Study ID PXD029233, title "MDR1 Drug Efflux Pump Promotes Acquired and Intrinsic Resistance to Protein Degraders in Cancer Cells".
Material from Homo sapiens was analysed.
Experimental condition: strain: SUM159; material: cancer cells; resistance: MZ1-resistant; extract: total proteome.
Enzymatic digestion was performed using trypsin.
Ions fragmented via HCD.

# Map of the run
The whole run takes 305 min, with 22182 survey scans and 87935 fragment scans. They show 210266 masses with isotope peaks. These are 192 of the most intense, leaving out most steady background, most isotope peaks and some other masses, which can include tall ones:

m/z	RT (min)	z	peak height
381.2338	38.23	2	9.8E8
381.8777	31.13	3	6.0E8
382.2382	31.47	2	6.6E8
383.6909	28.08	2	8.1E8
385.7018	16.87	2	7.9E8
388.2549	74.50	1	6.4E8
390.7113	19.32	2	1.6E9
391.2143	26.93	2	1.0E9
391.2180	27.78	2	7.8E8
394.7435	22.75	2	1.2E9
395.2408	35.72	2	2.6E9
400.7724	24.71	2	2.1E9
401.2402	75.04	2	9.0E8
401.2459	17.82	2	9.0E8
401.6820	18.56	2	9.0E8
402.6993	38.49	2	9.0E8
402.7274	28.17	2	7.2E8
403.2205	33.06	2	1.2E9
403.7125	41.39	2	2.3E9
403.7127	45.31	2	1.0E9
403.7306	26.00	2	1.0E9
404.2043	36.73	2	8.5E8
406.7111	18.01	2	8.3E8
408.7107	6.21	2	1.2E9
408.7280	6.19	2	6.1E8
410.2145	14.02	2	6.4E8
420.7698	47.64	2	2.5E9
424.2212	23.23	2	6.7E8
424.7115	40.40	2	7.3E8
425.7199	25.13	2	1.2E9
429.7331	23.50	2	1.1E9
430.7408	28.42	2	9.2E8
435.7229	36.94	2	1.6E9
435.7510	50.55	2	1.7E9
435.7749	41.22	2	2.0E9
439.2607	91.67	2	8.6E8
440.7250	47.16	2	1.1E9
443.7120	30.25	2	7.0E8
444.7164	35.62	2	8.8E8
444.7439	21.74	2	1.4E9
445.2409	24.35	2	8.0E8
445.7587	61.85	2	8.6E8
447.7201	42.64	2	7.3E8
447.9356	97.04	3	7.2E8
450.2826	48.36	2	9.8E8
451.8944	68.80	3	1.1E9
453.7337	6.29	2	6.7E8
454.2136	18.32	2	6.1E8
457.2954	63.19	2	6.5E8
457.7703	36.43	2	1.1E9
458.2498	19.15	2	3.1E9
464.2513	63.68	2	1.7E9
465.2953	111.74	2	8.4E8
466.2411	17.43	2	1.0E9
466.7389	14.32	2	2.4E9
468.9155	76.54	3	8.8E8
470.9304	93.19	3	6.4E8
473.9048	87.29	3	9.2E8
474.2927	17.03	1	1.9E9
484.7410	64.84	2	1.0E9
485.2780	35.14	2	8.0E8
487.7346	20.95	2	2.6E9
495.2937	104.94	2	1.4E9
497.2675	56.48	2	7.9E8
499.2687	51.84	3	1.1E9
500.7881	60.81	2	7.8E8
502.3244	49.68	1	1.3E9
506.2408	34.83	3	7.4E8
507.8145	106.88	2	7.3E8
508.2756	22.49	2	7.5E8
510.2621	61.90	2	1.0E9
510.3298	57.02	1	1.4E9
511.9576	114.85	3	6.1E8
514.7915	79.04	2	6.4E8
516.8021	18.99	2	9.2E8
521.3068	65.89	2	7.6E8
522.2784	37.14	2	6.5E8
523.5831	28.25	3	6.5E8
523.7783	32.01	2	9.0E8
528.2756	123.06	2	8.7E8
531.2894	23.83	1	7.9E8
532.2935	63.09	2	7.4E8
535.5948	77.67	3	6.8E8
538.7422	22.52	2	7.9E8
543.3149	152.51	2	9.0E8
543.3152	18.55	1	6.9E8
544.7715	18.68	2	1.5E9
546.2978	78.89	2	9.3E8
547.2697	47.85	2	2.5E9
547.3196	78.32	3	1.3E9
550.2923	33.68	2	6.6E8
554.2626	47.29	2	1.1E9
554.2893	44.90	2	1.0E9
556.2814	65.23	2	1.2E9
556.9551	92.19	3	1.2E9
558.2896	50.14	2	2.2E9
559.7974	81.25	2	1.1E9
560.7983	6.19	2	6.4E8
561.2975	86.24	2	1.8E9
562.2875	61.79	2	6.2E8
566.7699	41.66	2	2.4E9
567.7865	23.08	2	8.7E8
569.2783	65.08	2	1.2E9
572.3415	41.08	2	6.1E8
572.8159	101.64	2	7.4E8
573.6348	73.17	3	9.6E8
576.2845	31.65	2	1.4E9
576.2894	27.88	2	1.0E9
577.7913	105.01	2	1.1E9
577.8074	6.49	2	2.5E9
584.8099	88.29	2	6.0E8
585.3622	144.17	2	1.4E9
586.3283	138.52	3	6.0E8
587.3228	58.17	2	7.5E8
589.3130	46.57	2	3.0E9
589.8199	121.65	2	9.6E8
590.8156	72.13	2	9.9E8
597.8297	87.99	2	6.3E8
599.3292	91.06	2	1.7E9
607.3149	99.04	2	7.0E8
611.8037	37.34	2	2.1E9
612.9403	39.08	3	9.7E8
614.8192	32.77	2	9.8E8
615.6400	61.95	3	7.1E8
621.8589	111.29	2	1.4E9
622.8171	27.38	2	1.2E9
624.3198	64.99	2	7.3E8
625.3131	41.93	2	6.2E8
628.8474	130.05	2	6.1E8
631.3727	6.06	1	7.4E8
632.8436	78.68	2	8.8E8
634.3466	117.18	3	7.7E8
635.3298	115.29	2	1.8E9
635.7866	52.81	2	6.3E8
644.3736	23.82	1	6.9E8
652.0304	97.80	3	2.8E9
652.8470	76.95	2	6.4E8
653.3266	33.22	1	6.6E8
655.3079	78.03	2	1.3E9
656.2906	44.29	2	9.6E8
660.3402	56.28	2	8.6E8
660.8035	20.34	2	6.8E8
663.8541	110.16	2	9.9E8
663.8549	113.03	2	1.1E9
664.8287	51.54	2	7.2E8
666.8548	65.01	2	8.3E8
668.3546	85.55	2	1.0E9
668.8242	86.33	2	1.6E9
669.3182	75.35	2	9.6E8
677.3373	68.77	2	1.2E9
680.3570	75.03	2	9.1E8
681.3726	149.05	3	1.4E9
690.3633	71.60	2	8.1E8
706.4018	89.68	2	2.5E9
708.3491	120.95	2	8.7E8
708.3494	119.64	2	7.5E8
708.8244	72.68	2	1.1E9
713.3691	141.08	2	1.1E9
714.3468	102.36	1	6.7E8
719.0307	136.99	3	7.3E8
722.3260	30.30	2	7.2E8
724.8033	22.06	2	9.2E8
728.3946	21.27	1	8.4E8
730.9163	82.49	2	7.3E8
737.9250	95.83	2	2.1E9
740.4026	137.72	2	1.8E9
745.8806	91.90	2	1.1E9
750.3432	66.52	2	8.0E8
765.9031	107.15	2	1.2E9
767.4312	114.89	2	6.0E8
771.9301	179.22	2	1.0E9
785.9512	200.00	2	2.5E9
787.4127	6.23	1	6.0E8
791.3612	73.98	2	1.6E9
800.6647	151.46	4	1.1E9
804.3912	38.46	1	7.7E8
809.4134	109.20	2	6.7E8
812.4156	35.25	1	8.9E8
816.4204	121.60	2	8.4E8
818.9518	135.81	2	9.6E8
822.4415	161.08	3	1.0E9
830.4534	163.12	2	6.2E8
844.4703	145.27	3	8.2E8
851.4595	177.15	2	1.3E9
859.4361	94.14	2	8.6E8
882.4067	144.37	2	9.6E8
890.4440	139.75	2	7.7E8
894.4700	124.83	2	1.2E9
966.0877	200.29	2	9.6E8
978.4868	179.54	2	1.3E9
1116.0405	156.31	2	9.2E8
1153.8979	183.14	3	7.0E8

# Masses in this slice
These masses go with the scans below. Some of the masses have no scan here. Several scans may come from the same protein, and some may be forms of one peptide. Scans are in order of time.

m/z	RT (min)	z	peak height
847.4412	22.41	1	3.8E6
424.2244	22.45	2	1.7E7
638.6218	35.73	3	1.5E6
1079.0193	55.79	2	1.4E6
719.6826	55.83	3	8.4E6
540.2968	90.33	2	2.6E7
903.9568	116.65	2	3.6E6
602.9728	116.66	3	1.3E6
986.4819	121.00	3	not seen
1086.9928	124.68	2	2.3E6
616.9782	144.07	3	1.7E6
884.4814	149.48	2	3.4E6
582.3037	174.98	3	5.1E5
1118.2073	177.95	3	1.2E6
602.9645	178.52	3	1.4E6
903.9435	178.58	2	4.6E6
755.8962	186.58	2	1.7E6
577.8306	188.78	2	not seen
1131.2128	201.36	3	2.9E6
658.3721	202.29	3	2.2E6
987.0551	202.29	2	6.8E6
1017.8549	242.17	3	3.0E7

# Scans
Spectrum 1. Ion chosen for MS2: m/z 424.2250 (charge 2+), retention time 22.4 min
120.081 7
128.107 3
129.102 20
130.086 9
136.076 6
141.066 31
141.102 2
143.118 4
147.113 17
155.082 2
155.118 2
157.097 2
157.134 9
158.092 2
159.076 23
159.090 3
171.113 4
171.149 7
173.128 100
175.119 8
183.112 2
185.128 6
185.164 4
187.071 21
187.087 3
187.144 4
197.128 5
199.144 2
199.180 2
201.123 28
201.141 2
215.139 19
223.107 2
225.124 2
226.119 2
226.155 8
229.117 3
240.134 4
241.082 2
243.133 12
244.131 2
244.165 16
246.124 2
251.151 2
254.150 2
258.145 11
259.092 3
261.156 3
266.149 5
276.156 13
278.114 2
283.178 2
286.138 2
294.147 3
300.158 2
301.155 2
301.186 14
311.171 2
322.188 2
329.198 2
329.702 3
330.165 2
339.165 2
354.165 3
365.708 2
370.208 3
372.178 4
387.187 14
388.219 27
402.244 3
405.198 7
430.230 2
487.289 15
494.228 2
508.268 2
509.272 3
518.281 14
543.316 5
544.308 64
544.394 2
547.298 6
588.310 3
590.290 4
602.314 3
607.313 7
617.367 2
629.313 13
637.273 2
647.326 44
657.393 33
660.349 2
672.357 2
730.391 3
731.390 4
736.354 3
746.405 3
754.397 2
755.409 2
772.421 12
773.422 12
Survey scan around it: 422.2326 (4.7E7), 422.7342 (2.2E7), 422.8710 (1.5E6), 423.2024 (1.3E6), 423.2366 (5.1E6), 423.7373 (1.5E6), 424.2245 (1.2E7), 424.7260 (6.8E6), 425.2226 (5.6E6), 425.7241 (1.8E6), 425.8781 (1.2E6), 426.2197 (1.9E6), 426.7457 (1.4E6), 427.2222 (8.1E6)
Proposed sequence: SLEIEEK
How sure: high
Protein: Serine/threonine-protein phosphatase 2A 55 kDa regulatory subunit B alpha isoform (PPP2R2A, P63151) (or a close relative)
What each peak is:
y1-H2O 129.10
y1-NH3 130.09
y1 147.11
a2 173.13
b2-H2O 183.11
b2 201.12
y2-H2O 258.15
y2 276.16
b3 330.17
int(EIE-H2O) 354.17
int(EIE) 372.18
y3-H2O 387.19
y3 405.20
y4 518.28
y5-H2O 629.31
y5 647.33

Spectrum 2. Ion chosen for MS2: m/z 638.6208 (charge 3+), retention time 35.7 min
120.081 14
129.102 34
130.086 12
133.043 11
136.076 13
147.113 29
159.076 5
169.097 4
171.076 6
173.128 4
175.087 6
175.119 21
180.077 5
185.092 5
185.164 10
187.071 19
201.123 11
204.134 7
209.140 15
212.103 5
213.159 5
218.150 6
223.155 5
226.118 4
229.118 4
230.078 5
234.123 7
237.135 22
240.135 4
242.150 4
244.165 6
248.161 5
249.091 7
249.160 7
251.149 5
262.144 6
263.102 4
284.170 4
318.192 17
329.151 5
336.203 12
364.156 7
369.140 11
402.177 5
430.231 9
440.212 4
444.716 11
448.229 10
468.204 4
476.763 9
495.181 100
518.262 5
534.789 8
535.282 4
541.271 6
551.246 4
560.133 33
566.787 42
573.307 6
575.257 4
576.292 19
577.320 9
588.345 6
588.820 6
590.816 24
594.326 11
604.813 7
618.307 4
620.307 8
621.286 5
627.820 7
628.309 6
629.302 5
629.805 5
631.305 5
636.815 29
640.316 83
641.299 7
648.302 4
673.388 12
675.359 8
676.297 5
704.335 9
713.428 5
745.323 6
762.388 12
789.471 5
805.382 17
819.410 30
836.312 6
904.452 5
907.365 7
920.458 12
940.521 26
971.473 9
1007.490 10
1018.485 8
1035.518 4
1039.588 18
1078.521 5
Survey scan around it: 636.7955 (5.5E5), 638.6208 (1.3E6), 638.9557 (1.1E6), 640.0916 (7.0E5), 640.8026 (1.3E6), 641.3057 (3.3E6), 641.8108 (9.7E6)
Proposed sequence: KM[+15.9949]DPSTC[+57.0215]ASTGSVQWSR
How sure: fairly high
Protein: Disintegrin and metalloproteinase domain-containing protein 10 (ADAM10, O14672)
What each peak is:
imm C(cam) 133.04
y1 175.12
y3 448.23
y4 576.29
a6 648.30
y5 675.36
b6 676.30
y6 762.39
y7 819.41
b8 907.37
y8 920.46
y9 1007.49
y10 1078.52

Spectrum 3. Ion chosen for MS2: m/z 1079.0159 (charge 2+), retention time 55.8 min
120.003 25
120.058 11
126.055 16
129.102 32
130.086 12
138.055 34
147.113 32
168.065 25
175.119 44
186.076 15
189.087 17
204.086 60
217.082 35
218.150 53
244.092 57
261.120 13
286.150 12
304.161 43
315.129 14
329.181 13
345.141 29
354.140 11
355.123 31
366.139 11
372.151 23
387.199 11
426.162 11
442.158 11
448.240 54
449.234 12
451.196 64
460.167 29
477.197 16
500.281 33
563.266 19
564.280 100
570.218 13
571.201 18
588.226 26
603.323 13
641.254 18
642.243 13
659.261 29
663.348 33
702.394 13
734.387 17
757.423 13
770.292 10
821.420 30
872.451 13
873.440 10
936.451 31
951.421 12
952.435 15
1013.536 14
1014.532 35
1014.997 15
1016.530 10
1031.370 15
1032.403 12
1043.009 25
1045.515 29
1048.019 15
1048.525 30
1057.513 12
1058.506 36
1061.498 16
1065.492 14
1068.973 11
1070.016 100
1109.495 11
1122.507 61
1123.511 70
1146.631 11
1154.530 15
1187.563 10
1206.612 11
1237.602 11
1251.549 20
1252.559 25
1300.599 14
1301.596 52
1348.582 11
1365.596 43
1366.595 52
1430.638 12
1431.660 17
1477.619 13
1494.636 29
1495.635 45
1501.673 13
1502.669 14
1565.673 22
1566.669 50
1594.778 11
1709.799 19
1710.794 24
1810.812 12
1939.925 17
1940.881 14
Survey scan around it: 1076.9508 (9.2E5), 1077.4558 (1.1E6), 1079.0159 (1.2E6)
Proposed sequence: ERFGIVTSSAGTGTTEDTEAK
How sure: high
Protein: SAP domain-containing ribonucleoprotein (SARNP, P82979)
What each peak is:
y1-H2O 129.10
y1-NH3 130.09
y1 147.11
y2 218.15
b2 286.15
y3-H2O 329.18
y4 448.24
y5 563.27
b5 603.32
b6 702.39
b8-H2O 872.45
b8-NH3 873.44
y19++ 936.45
y9 951.42
p-H2O++ 1070.02
y11 1109.50
b12 1206.61
b16 1594.78
b17 1709.80
b17 M+1 1710.79

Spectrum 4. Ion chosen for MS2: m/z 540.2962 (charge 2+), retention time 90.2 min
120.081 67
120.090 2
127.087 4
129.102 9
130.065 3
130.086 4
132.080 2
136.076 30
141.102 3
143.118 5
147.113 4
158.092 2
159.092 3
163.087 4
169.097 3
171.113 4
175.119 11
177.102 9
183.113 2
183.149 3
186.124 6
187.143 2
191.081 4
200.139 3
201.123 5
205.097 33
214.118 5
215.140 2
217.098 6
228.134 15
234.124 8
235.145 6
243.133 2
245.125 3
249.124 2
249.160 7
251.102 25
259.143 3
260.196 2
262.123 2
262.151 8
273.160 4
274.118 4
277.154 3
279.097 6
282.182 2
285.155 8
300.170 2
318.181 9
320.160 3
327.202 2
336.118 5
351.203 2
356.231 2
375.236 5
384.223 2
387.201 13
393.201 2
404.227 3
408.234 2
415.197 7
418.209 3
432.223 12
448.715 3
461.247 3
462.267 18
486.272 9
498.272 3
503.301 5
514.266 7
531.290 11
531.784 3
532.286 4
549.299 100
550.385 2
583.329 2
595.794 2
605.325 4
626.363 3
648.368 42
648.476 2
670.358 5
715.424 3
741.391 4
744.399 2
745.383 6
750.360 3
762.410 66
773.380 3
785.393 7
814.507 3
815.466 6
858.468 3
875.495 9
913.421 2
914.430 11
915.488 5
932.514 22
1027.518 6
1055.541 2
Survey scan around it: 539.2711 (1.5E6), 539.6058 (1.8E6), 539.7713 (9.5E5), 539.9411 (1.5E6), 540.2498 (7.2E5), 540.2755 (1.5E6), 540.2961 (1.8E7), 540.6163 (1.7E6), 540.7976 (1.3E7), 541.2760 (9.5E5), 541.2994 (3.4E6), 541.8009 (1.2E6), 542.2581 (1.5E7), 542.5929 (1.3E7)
Proposed sequence: FGLNVSSISR
How sure: high
Protein: SAP domain-containing ribonucleoprotein (SARNP, P82979)
What each peak is:
imm F 120.08
int(GL-CO) 143.12
y1-NH3 158.09
int(GL) 171.11
y1 175.12
a2 177.10
int(SI-H2O) 183.11
int(NV-CO) 186.12
int(LN-CO) 200.14
int(SI) 201.12
b2 205.10
int(NV) 214.12
int(LN) 228.13
y2-NH3 245.13
y2 262.15
int(GLN) 285.16
b3-H2O 300.17
b3 318.18
int(LNV) 327.20
y3 375.24
int(GLNV) 384.22
a4 404.23
b4-NH3 415.20
b4 432.22
y4 462.27
a5 503.30
b5-NH3 514.27
b5 531.29
p-NH3++ 531.78
p-NH3++ M+1 532.29
y5 549.30
y6 648.37
y7-H2O 744.40
y7-NH3 745.38
y7 762.41
y8-NH3 858.47
y8 875.50
y9-NH3 915.49
y9 932.51

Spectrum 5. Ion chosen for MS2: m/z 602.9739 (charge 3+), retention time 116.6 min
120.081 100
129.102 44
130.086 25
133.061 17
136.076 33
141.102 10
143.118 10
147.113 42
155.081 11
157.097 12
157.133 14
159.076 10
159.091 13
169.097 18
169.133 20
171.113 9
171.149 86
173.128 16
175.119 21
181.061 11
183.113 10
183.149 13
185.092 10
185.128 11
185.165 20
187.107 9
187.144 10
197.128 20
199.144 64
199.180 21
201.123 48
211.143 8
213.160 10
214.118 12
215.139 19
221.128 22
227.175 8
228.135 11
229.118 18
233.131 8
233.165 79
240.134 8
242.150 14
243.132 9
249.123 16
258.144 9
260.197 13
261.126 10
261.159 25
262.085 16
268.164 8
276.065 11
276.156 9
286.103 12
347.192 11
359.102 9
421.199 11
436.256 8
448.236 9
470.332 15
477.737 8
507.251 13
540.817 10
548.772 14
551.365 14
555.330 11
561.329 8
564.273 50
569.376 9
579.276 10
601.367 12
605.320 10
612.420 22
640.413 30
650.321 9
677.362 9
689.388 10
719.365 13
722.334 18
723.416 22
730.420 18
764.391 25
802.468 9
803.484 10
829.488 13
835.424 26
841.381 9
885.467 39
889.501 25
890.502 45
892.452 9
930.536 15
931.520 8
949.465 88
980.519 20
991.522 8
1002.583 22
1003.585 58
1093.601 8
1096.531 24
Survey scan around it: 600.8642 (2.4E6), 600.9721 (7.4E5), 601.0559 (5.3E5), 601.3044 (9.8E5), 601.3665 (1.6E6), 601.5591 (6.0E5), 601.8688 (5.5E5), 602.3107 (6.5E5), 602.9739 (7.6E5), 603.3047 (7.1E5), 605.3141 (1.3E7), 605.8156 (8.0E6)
Proposed sequence: NM[+15.9949]PGLSAATLASLGGTSSR
How sure: fairly high
Protein: Leucine-rich repeat flightless-interacting protein 1 (LRRFIP1, Q32MZ4)
What each peak is:
y1 175.12
b2 262.09
y5 507.25
y6 564.27
y7 677.36
y8 764.39
y9 835.42
b9-H2O 841.38

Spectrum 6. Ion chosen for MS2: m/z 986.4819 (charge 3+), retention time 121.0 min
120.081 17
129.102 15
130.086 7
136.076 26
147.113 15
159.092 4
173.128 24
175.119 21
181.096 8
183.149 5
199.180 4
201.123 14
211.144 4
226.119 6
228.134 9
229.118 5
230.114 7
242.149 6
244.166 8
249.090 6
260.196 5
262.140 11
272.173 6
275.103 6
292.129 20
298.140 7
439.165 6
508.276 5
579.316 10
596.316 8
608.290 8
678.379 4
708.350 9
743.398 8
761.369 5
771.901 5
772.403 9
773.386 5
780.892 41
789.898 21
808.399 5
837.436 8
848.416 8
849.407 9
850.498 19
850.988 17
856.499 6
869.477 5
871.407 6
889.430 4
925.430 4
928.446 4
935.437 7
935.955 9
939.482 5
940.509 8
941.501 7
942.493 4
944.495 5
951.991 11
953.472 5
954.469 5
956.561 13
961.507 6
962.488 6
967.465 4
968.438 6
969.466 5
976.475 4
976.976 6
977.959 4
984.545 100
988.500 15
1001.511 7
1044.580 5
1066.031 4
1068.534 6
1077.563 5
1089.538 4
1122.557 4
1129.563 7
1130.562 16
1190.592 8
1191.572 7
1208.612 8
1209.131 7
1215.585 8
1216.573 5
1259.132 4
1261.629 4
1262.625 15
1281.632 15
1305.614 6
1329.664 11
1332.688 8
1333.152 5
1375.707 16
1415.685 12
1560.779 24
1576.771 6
Proposed sequence: YQM[+15.9949]TGVEEVTQIPQEEHAANGPELLR with an M+2 precursor
How sure: high
Protein: Disintegrin and metalloproteinase domain-containing protein 10 (ADAM10, O14672)
What each peak is:
imm Y 136.08
y1 175.12
b2-NH3 275.10
b2 292.13
b3 439.17
y14++ 780.89
y15++ 837.44
y8 869.48
y9 940.51
y17++ 951.99
y18++ 1001.51
y19++ 1066.03
y10 1077.56
y20++ 1130.56
y22++ 1208.61
y23++ 1259.13
y14 1560.78

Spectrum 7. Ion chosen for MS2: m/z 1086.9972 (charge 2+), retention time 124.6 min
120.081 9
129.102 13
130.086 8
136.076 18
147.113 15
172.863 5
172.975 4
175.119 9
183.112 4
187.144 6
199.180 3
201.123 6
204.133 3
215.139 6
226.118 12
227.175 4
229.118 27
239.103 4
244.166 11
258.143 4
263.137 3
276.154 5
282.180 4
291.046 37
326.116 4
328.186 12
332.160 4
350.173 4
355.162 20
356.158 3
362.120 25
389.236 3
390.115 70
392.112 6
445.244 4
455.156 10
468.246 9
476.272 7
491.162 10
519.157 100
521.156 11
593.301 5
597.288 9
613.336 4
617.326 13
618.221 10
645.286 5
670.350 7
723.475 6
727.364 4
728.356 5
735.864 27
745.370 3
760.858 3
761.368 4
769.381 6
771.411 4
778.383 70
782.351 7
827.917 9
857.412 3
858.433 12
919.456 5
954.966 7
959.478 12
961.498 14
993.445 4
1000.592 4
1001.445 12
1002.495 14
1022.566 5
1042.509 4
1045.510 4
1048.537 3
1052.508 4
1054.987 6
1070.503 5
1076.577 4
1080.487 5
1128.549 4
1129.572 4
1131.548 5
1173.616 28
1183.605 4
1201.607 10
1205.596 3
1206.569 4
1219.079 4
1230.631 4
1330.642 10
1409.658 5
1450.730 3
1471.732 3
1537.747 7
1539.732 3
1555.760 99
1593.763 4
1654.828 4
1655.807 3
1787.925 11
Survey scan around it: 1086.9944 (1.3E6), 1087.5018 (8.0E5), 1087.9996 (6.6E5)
Proposed sequence: C[+39.9949]M[+15.9949]VEVPQELETSTGHSLEK
How sure: fairly high
Protein: Leucine-rich repeat flightless-interacting protein 1 (LRRFIP1, Q32MZ4)
What each peak is:
y1-H2O 129.10
y1-NH3 130.09
y1 147.11
int(SL-H2O) 183.11
int(SL) 201.12
int(PQ) 226.12
int(VE) 229.12
y2-H2O 258.14
y2 276.15
b2 291.05
b3-CH4SO 326.12
int(VEV) 328.19
int(PQE) 355.16
a3 362.12
y3 389.24
b3 390.12
b4-CH4SO 455.16
int(PQEL) 468.25
y4 476.27
a4 491.16
b4 519.16
int(PQELE) 597.29
b5 618.22
y6 670.35
y14-H2O++ 769.38
y14++ 778.38
y15++ 827.92
y8 858.43
y9 959.48
p-CH4SO++ 1054.99
y10-H2O 1070.50
y11 1201.61
y12 1330.64
y14-H2O 1537.75
y14 1555.76
y15 1654.83

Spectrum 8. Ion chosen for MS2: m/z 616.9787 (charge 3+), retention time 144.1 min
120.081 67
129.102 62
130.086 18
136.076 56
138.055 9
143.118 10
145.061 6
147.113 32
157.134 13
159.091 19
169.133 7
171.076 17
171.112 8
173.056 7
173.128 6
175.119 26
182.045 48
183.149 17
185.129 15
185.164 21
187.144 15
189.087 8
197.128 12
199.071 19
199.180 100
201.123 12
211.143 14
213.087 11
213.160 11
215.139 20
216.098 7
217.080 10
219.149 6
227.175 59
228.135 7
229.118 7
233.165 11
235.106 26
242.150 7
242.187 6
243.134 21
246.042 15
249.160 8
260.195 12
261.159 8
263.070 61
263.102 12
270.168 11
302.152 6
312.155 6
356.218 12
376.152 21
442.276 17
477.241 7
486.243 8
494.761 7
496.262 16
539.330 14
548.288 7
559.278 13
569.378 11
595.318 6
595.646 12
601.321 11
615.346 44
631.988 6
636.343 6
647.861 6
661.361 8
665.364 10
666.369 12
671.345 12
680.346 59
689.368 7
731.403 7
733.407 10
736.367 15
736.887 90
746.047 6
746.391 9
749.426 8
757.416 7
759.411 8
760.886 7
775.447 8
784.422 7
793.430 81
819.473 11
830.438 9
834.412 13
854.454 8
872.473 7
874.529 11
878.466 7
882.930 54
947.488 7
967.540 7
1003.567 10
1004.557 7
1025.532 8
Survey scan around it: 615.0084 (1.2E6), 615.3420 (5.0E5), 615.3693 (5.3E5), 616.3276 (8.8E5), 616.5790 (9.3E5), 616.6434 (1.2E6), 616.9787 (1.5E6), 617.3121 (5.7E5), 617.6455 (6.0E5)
Proposed sequence: DM[+15.9949]LLELEEQLAESRR with an M+1 precursor
How sure: high
Protein: Leucine-rich repeat flightless-interacting protein 1 (LRRFIP1, Q32MZ4)
What each peak is:
y1 175.12
b2-CH4SO 199.07
b2 263.07
b3-CH4SO 312.16
int(LLE) 356.22
b3 376.15
y8-NH3++ 486.24
y8++ 494.76
y9++ 559.28
y11-H2O++ 671.35
y11++ 680.35
y12++ 736.89
y13-H2O++ 784.42
y13++ 793.43

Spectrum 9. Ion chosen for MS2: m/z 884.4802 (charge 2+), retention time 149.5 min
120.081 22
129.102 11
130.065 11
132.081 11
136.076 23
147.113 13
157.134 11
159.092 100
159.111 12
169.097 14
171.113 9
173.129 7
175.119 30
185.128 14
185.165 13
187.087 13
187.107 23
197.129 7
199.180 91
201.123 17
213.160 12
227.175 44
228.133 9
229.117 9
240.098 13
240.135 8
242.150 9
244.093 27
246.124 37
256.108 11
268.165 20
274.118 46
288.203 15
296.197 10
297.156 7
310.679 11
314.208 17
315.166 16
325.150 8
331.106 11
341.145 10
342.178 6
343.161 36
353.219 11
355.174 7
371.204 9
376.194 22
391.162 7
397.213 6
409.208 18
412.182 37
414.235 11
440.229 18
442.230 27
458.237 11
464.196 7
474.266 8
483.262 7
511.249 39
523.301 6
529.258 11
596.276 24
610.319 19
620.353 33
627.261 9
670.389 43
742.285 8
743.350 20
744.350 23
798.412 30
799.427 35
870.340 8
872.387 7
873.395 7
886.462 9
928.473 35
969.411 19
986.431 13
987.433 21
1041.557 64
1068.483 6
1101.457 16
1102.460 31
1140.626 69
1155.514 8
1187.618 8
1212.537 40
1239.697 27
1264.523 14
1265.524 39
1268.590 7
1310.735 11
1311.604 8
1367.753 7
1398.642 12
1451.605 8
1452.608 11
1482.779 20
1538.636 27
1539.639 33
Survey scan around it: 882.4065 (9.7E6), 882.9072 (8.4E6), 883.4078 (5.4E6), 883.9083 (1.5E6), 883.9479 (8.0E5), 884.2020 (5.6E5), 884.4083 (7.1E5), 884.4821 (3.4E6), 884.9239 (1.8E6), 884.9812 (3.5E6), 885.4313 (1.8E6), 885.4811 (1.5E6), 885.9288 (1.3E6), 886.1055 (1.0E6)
Proposed sequence: none found

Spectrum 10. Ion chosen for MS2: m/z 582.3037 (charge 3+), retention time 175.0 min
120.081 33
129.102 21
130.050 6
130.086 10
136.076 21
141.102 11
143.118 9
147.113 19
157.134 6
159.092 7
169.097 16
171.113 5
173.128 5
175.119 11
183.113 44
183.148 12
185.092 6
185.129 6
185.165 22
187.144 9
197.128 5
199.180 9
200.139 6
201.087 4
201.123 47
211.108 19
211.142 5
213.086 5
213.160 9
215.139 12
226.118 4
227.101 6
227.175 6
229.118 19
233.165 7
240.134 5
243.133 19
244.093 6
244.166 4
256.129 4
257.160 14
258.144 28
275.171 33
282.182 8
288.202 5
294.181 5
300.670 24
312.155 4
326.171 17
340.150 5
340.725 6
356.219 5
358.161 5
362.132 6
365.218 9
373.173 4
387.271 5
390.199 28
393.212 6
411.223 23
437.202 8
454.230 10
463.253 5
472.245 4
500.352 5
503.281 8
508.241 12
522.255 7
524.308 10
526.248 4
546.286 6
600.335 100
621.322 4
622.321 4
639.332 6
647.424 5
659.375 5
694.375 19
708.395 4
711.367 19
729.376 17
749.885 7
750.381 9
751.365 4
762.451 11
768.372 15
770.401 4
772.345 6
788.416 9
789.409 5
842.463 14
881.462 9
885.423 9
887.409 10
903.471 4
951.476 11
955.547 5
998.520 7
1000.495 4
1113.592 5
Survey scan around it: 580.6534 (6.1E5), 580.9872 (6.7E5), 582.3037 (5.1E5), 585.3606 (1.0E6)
Proposed sequence: EVEPALELLEPIDQK and a sodium ion in place of a proton (+21.982 Da), position not fixed by the fragments
How sure: fairly high
Protein: Rab GDP dissociation inhibitor alpha (GDI1, P31150)
What each peak is:
y1-H2O 129.10
y1-NH3 130.09
y1 147.11
a2 201.12
b2-H2O 211.11
b2 229.12
y2-H2O 257.16
y2-NH3 258.14
y2 275.17
int(PAL) 282.18
y5++ 300.67
int(VEP) 326.17
b3-H2O 340.15
int(LEL) 356.22
b3 358.16
y3-NH3 373.17
y3 390.20
int(EPAL) 411.22
b4-H2O 437.20
int(PIDQ) 454.23
y12+++ 463.25
y4 503.28
b5-H2O 508.24
int(PALEL) 524.31
b5 526.25
y5 600.34
b6-H2O 621.32
b6 639.33
y12++ 694.38
y13-H2O++ 749.89
y13-H2O++ M+1 750.38
y6 751.37
b7 768.37
b8 881.46

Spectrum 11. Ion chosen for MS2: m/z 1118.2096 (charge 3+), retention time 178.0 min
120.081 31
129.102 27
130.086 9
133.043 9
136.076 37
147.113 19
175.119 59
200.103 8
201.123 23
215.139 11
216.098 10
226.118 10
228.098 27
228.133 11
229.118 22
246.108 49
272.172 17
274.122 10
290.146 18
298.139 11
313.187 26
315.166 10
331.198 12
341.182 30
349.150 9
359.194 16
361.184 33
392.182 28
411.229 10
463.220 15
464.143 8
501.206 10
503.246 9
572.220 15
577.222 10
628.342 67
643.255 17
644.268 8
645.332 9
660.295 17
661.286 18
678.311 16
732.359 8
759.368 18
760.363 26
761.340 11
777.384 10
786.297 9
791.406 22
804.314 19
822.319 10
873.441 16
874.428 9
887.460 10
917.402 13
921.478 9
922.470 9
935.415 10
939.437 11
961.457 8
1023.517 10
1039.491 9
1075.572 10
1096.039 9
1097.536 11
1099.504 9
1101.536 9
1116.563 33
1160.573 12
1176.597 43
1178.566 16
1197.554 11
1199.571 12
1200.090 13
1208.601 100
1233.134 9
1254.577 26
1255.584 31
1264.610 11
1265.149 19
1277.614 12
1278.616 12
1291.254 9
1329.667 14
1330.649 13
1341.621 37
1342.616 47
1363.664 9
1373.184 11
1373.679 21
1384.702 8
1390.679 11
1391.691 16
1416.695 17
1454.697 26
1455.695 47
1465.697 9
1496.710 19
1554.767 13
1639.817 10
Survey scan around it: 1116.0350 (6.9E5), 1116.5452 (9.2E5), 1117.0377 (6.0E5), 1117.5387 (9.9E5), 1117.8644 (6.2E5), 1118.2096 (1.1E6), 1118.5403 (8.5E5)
Proposed sequence: SGTIC[+57.0215]SSELPGAFEAAGFHLNEHLYNM[+15.9949]IIR with an M+2 precursor
How sure: fairly high
Protein: Calpain small subunit 1 (CAPNS1, P04632)
What each peak is:
imm F 120.08
imm C(cam) 133.04
imm Y 136.08
y1 175.12
int(AAG) 200.10
int(PGA) 226.12
b3-H2O 228.10
b3 246.11
a4 331.20
b4-H2O 341.18
b4 359.19
int(C[+57.0215]SSE) 464.14
y5-NH3 645.33
b8-H2O 804.31
b9-H2O 917.40
y7-NH3 921.48
y15++ 922.47
b9 935.42
y8 1075.57
y18++ 1096.04
y21-CH4SO++ 1176.60
y21-NH3++ 1200.09
y21++ 1208.60
y22-CH4SO++ 1233.13
b24-H2O++ 1254.58
y22++ 1265.15
y23++ 1329.67
y24++ 1373.18
y24++ M+1 1373.68
y25-CH4SO++ 1384.70
y25++ 1416.70
y26++ 1496.71

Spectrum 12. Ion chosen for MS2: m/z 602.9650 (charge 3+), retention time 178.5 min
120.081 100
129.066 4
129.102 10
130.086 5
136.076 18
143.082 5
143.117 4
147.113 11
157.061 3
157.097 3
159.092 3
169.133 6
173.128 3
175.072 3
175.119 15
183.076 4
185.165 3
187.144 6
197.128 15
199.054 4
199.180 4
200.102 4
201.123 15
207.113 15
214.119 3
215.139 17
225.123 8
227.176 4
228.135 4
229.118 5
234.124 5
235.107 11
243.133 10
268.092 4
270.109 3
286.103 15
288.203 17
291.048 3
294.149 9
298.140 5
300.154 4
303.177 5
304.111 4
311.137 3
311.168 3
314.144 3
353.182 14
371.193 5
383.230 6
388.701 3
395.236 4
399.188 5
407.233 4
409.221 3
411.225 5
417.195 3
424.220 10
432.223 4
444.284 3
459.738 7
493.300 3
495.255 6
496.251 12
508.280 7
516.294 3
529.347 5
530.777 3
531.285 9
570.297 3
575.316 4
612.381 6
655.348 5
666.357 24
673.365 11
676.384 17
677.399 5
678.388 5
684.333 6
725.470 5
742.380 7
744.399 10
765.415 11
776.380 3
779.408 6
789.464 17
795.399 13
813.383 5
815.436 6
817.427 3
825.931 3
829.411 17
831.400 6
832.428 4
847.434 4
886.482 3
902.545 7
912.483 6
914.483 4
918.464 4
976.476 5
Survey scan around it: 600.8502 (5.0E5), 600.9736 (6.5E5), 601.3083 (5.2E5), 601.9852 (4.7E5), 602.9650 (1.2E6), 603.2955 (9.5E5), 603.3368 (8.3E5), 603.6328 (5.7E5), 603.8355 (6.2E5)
Proposed sequence: EIQAQNFFSSFTLM[+15.9949]K
How sure: high
Protein: N-acetyl-D-glucosamine kinase (NAGK, Q9UJ70)
What each peak is:
imm F 120.08
y1-H2O 129.10
y1-NH3 130.09
y1 147.11
a2 215.14
b2-H2O 225.12
b2 243.13
y2 294.15
int(AQN) 314.14
b3-H2O 353.18
b3 371.19
y3 407.23
b4-H2O 424.22
y4-CH4SO 444.28
y4 508.28
y5 655.35
b6 684.33
y6 742.38
y7-CH4SO 765.42
b7-H2O 813.38
y7 829.41
b7 831.40
y8-CH4SO 912.48
y8 976.48
Likely also present: YGLSAAAAAAAAAAAAVEQR, 3+, precursor 601.99. Ions: y1 175.12, y2 303.18, y3 432.22, y4 531.29, y6 673.37, y7 744.40, y8 815.44, b10 847.43, b11 918.46

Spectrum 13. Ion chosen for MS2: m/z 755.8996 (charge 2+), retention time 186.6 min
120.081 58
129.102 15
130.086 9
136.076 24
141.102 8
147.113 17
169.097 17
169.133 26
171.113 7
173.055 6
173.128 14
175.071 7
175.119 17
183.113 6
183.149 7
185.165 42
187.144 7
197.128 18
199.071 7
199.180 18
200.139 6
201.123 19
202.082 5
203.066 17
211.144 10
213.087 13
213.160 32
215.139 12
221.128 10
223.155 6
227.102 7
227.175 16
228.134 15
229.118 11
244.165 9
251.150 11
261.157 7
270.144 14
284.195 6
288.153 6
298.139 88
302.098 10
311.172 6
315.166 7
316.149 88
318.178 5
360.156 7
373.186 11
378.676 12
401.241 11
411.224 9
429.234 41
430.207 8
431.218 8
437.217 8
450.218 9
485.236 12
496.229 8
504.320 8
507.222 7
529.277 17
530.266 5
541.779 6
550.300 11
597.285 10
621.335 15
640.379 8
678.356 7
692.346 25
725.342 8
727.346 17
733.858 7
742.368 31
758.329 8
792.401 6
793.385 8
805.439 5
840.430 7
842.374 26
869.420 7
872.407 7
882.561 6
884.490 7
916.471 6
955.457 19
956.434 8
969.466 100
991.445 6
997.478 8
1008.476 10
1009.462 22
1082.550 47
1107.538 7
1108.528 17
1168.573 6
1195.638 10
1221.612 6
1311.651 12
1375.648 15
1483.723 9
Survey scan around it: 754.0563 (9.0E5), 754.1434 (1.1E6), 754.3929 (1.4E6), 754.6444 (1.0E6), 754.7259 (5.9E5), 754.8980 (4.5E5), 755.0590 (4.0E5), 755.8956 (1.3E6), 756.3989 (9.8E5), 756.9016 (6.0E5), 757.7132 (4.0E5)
Proposed sequence: DSLILPFQFSSEK
How sure: fairly high
Protein: Elongator complex protein 5 (ELP5, Q8TE02)
What each peak is:
imm F 120.08
y1-H2O 129.10
y1-NH3 130.09
y1 147.11
a2 175.07
b2 203.07
a3 288.15
b3-H2O 298.14
b3 316.15
int(PFQ) 373.19
a4 401.24
b4-H2O 411.22
b4 429.23
y4 450.22
y8++ 485.24
y9++ 541.78
y5 597.29
y6 725.34
y7 872.41
y8 969.47
y9 1082.55
y10 1195.64

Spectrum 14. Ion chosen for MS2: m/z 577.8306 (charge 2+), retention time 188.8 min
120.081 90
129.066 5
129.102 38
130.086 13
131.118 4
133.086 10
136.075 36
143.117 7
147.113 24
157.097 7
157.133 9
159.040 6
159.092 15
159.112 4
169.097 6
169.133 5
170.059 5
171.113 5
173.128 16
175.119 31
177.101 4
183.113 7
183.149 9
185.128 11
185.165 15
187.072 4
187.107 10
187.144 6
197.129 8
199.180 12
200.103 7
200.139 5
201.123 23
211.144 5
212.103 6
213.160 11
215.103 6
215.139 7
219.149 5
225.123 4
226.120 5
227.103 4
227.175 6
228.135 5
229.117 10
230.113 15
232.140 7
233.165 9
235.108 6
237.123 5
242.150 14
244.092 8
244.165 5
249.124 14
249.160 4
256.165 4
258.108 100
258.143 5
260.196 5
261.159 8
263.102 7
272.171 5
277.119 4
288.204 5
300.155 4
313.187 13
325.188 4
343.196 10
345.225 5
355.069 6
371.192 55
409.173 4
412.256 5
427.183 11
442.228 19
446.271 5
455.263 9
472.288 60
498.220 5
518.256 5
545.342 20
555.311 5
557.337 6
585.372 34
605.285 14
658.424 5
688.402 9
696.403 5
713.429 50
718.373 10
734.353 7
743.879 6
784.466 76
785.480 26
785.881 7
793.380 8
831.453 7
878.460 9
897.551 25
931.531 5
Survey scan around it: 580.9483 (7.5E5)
Proposed sequence: [+43.0058]-DVLAQLPSLR
How sure: fairly high
Protein: Trophoblast glycoprotein (TPBG, Q13641)
What each peak is:
b1 159.04
y1 175.12
a2 230.11
b2 258.11
y2 288.20
int(LAQ) 313.19
a3 343.20
b3 371.19
int(VLAQ) 412.26
b4 442.23
y4-NH3 455.26
y4 472.29
y5 585.37
y6-NH3 696.40
y6 713.43
y7 784.47
y8 897.55

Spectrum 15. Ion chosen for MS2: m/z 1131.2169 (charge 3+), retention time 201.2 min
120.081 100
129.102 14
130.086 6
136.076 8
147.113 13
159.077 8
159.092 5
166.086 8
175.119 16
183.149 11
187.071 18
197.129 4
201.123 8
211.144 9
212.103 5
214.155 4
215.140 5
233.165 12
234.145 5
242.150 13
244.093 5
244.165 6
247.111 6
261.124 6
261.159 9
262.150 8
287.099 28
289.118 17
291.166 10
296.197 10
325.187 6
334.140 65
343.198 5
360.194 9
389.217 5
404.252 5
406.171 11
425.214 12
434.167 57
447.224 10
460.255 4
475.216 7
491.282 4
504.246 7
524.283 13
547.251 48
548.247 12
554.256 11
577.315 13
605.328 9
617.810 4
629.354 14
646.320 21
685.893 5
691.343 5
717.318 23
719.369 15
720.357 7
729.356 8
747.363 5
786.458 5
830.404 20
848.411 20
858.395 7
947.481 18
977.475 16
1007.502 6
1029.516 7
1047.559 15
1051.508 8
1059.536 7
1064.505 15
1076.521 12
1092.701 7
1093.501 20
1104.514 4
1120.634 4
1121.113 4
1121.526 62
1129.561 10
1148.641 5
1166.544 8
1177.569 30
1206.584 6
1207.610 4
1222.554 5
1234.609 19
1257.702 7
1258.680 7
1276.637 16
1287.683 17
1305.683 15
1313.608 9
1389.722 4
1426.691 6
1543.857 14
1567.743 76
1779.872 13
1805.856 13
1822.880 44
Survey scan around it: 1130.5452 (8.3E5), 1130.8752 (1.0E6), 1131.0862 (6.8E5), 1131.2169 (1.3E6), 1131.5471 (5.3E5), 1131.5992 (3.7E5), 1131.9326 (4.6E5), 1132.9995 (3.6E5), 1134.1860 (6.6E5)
Proposed sequence: no peptide assigned

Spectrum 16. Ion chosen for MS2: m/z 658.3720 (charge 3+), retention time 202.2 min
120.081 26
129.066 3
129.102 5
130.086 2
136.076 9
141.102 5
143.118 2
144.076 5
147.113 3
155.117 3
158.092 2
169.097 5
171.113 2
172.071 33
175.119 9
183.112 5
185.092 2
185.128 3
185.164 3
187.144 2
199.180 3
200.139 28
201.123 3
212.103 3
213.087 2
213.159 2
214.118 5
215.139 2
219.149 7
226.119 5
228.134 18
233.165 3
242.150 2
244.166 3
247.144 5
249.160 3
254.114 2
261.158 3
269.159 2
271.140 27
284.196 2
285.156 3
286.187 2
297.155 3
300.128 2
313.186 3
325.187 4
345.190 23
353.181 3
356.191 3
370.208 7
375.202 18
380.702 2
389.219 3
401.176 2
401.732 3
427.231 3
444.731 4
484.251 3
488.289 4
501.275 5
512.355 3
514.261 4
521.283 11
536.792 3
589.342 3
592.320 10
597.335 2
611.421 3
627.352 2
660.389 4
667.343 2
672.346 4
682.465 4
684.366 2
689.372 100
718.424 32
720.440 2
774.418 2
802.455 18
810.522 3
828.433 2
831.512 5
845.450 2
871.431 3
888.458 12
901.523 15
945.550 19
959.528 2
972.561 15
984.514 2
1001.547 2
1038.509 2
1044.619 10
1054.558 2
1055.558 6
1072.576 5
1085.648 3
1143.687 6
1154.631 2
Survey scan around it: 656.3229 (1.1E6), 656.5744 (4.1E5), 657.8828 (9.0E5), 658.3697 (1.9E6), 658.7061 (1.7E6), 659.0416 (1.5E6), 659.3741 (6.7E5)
Proposed sequence: NLFLTGNQLAVLPAGAFAR
How sure: high
Protein: Trophoblast glycoprotein (TPBG, Q13641)
What each peak is:
imm F 120.08
int(AG) 129.07
int(PA-CO) 141.10
int(AV-CO) 143.12
int(GN-CO) 144.08
y1-NH3 158.09
int(PA) 169.10
int(AV) 171.11
int(GN) 172.07
y1 175.12
int(LA) 185.13
int(VL-CO) 185.16
int(LT-CO) 187.14
a2 200.14
int(VL) 213.16
int(LT) 215.14
int(PAG) 226.12
b2 228.13
int(LF-CO) 233.17
int(QL) 242.15
int(LF) 261.16
int(LAV) 284.20
int(PAGA) 297.16
int(GNQ) 300.13
int(QLA) 313.19
y7++ 345.19
int(NQL) 356.19
b3 375.20
int(TGNQ) 401.18
y8++ 401.73
int(NQLA) 427.23
b4 488.29
y5 521.28
y6 592.32
y7-NH3 672.35
y7 689.37
y8 802.46
b8-NH3 871.43
b8 888.46
y9 901.52
y10 972.56
b9-NH3 984.51
b9 1001.55
b10-H2O 1054.56
b10-NH3 1055.56
b10 1072.58
y11 1085.65

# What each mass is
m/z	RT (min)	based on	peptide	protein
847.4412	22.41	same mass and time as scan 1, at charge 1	SLEIEEK	PPP2R2A (or a close relative)
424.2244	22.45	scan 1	SLEIEEK	PPP2R2A (or a close relative)
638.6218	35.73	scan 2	KM[+15.9949]DPSTC[+57.0215]ASTGSVQWSR	ADAM10
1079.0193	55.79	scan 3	ERFGIVTSSAGTGTTEDTEAK	SARNP
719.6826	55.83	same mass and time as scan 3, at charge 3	ERFGIVTSSAGTGTTEDTEAK	SARNP
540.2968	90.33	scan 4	FGLNVSSISR	SARNP
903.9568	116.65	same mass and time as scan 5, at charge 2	NM[+15.9949]PGLSAATLASLGGTSSR	LRRFIP1
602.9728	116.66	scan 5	NM[+15.9949]PGLSAATLASLGGTSSR	LRRFIP1
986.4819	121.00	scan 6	YQM[+15.9949]TGVEEVTQIPQEEHAANGPELLR with an M+2 precursor	ADAM10
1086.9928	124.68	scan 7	C[+39.9949]M[+15.9949]VEVPQELETSTGHSLEK	LRRFIP1
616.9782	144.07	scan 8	DM[+15.9949]LLELEEQLAESRR with an M+1 precursor	LRRFIP1
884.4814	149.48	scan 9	unknown	-
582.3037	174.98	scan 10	EVEPALELLEPIDQK plus a sodium ion in place of a proton (+21.982 Da), site not determined	GDI1
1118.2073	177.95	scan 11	SGTIC[+57.0215]SSELPGAFEAAGFHLNEHLYNM[+15.9949]IIR with an M+2 precursor	CAPNS1
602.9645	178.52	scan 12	EIQAQNFFSSFTLM[+15.9949]K	NAGK
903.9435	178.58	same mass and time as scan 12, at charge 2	EIQAQNFFSSFTLM[+15.9949]K	NAGK
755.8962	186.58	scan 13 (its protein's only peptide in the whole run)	DSLILPFQFSSEK	ELP5 (rests on one peptide)
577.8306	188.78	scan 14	[+43.0058]-DVLAQLPSLR	TPBG
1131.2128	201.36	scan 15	unknown	-
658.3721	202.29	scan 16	NLFLTGNQLAVLPAGAFAR	TPBG
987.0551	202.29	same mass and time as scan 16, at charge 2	NLFLTGNQLAVLPAGAFAR	TPBG
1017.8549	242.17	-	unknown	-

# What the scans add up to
- Scans 2 and 6: 2 peptides of Disintegrin and metalloproteinase domain-containing protein 10 (ADAM10, O14672). These scans cover residues 185-210 and 601-617 of its 748 residues.
- Scans 3 and 4: 2 peptides of SAP domain-containing ribonucleoprotein (SARNP, P82979). These scans cover residues 157-166 and 179-199 of its 210 residues.
- Scans 5, 7 and 8: 3 peptides of Leucine-rich repeat flightless-interacting protein 1 (LRRFIP1, Q32MZ4). These scans cover residues 99-117, 197-211 and 456-474 of its 808 residues.
- Scans 14 and 16: 2 peptides of Trophoblast glycoprotein (TPBG, Q13641). These scans cover residues 95-113 and 228-237 of its 420 residues.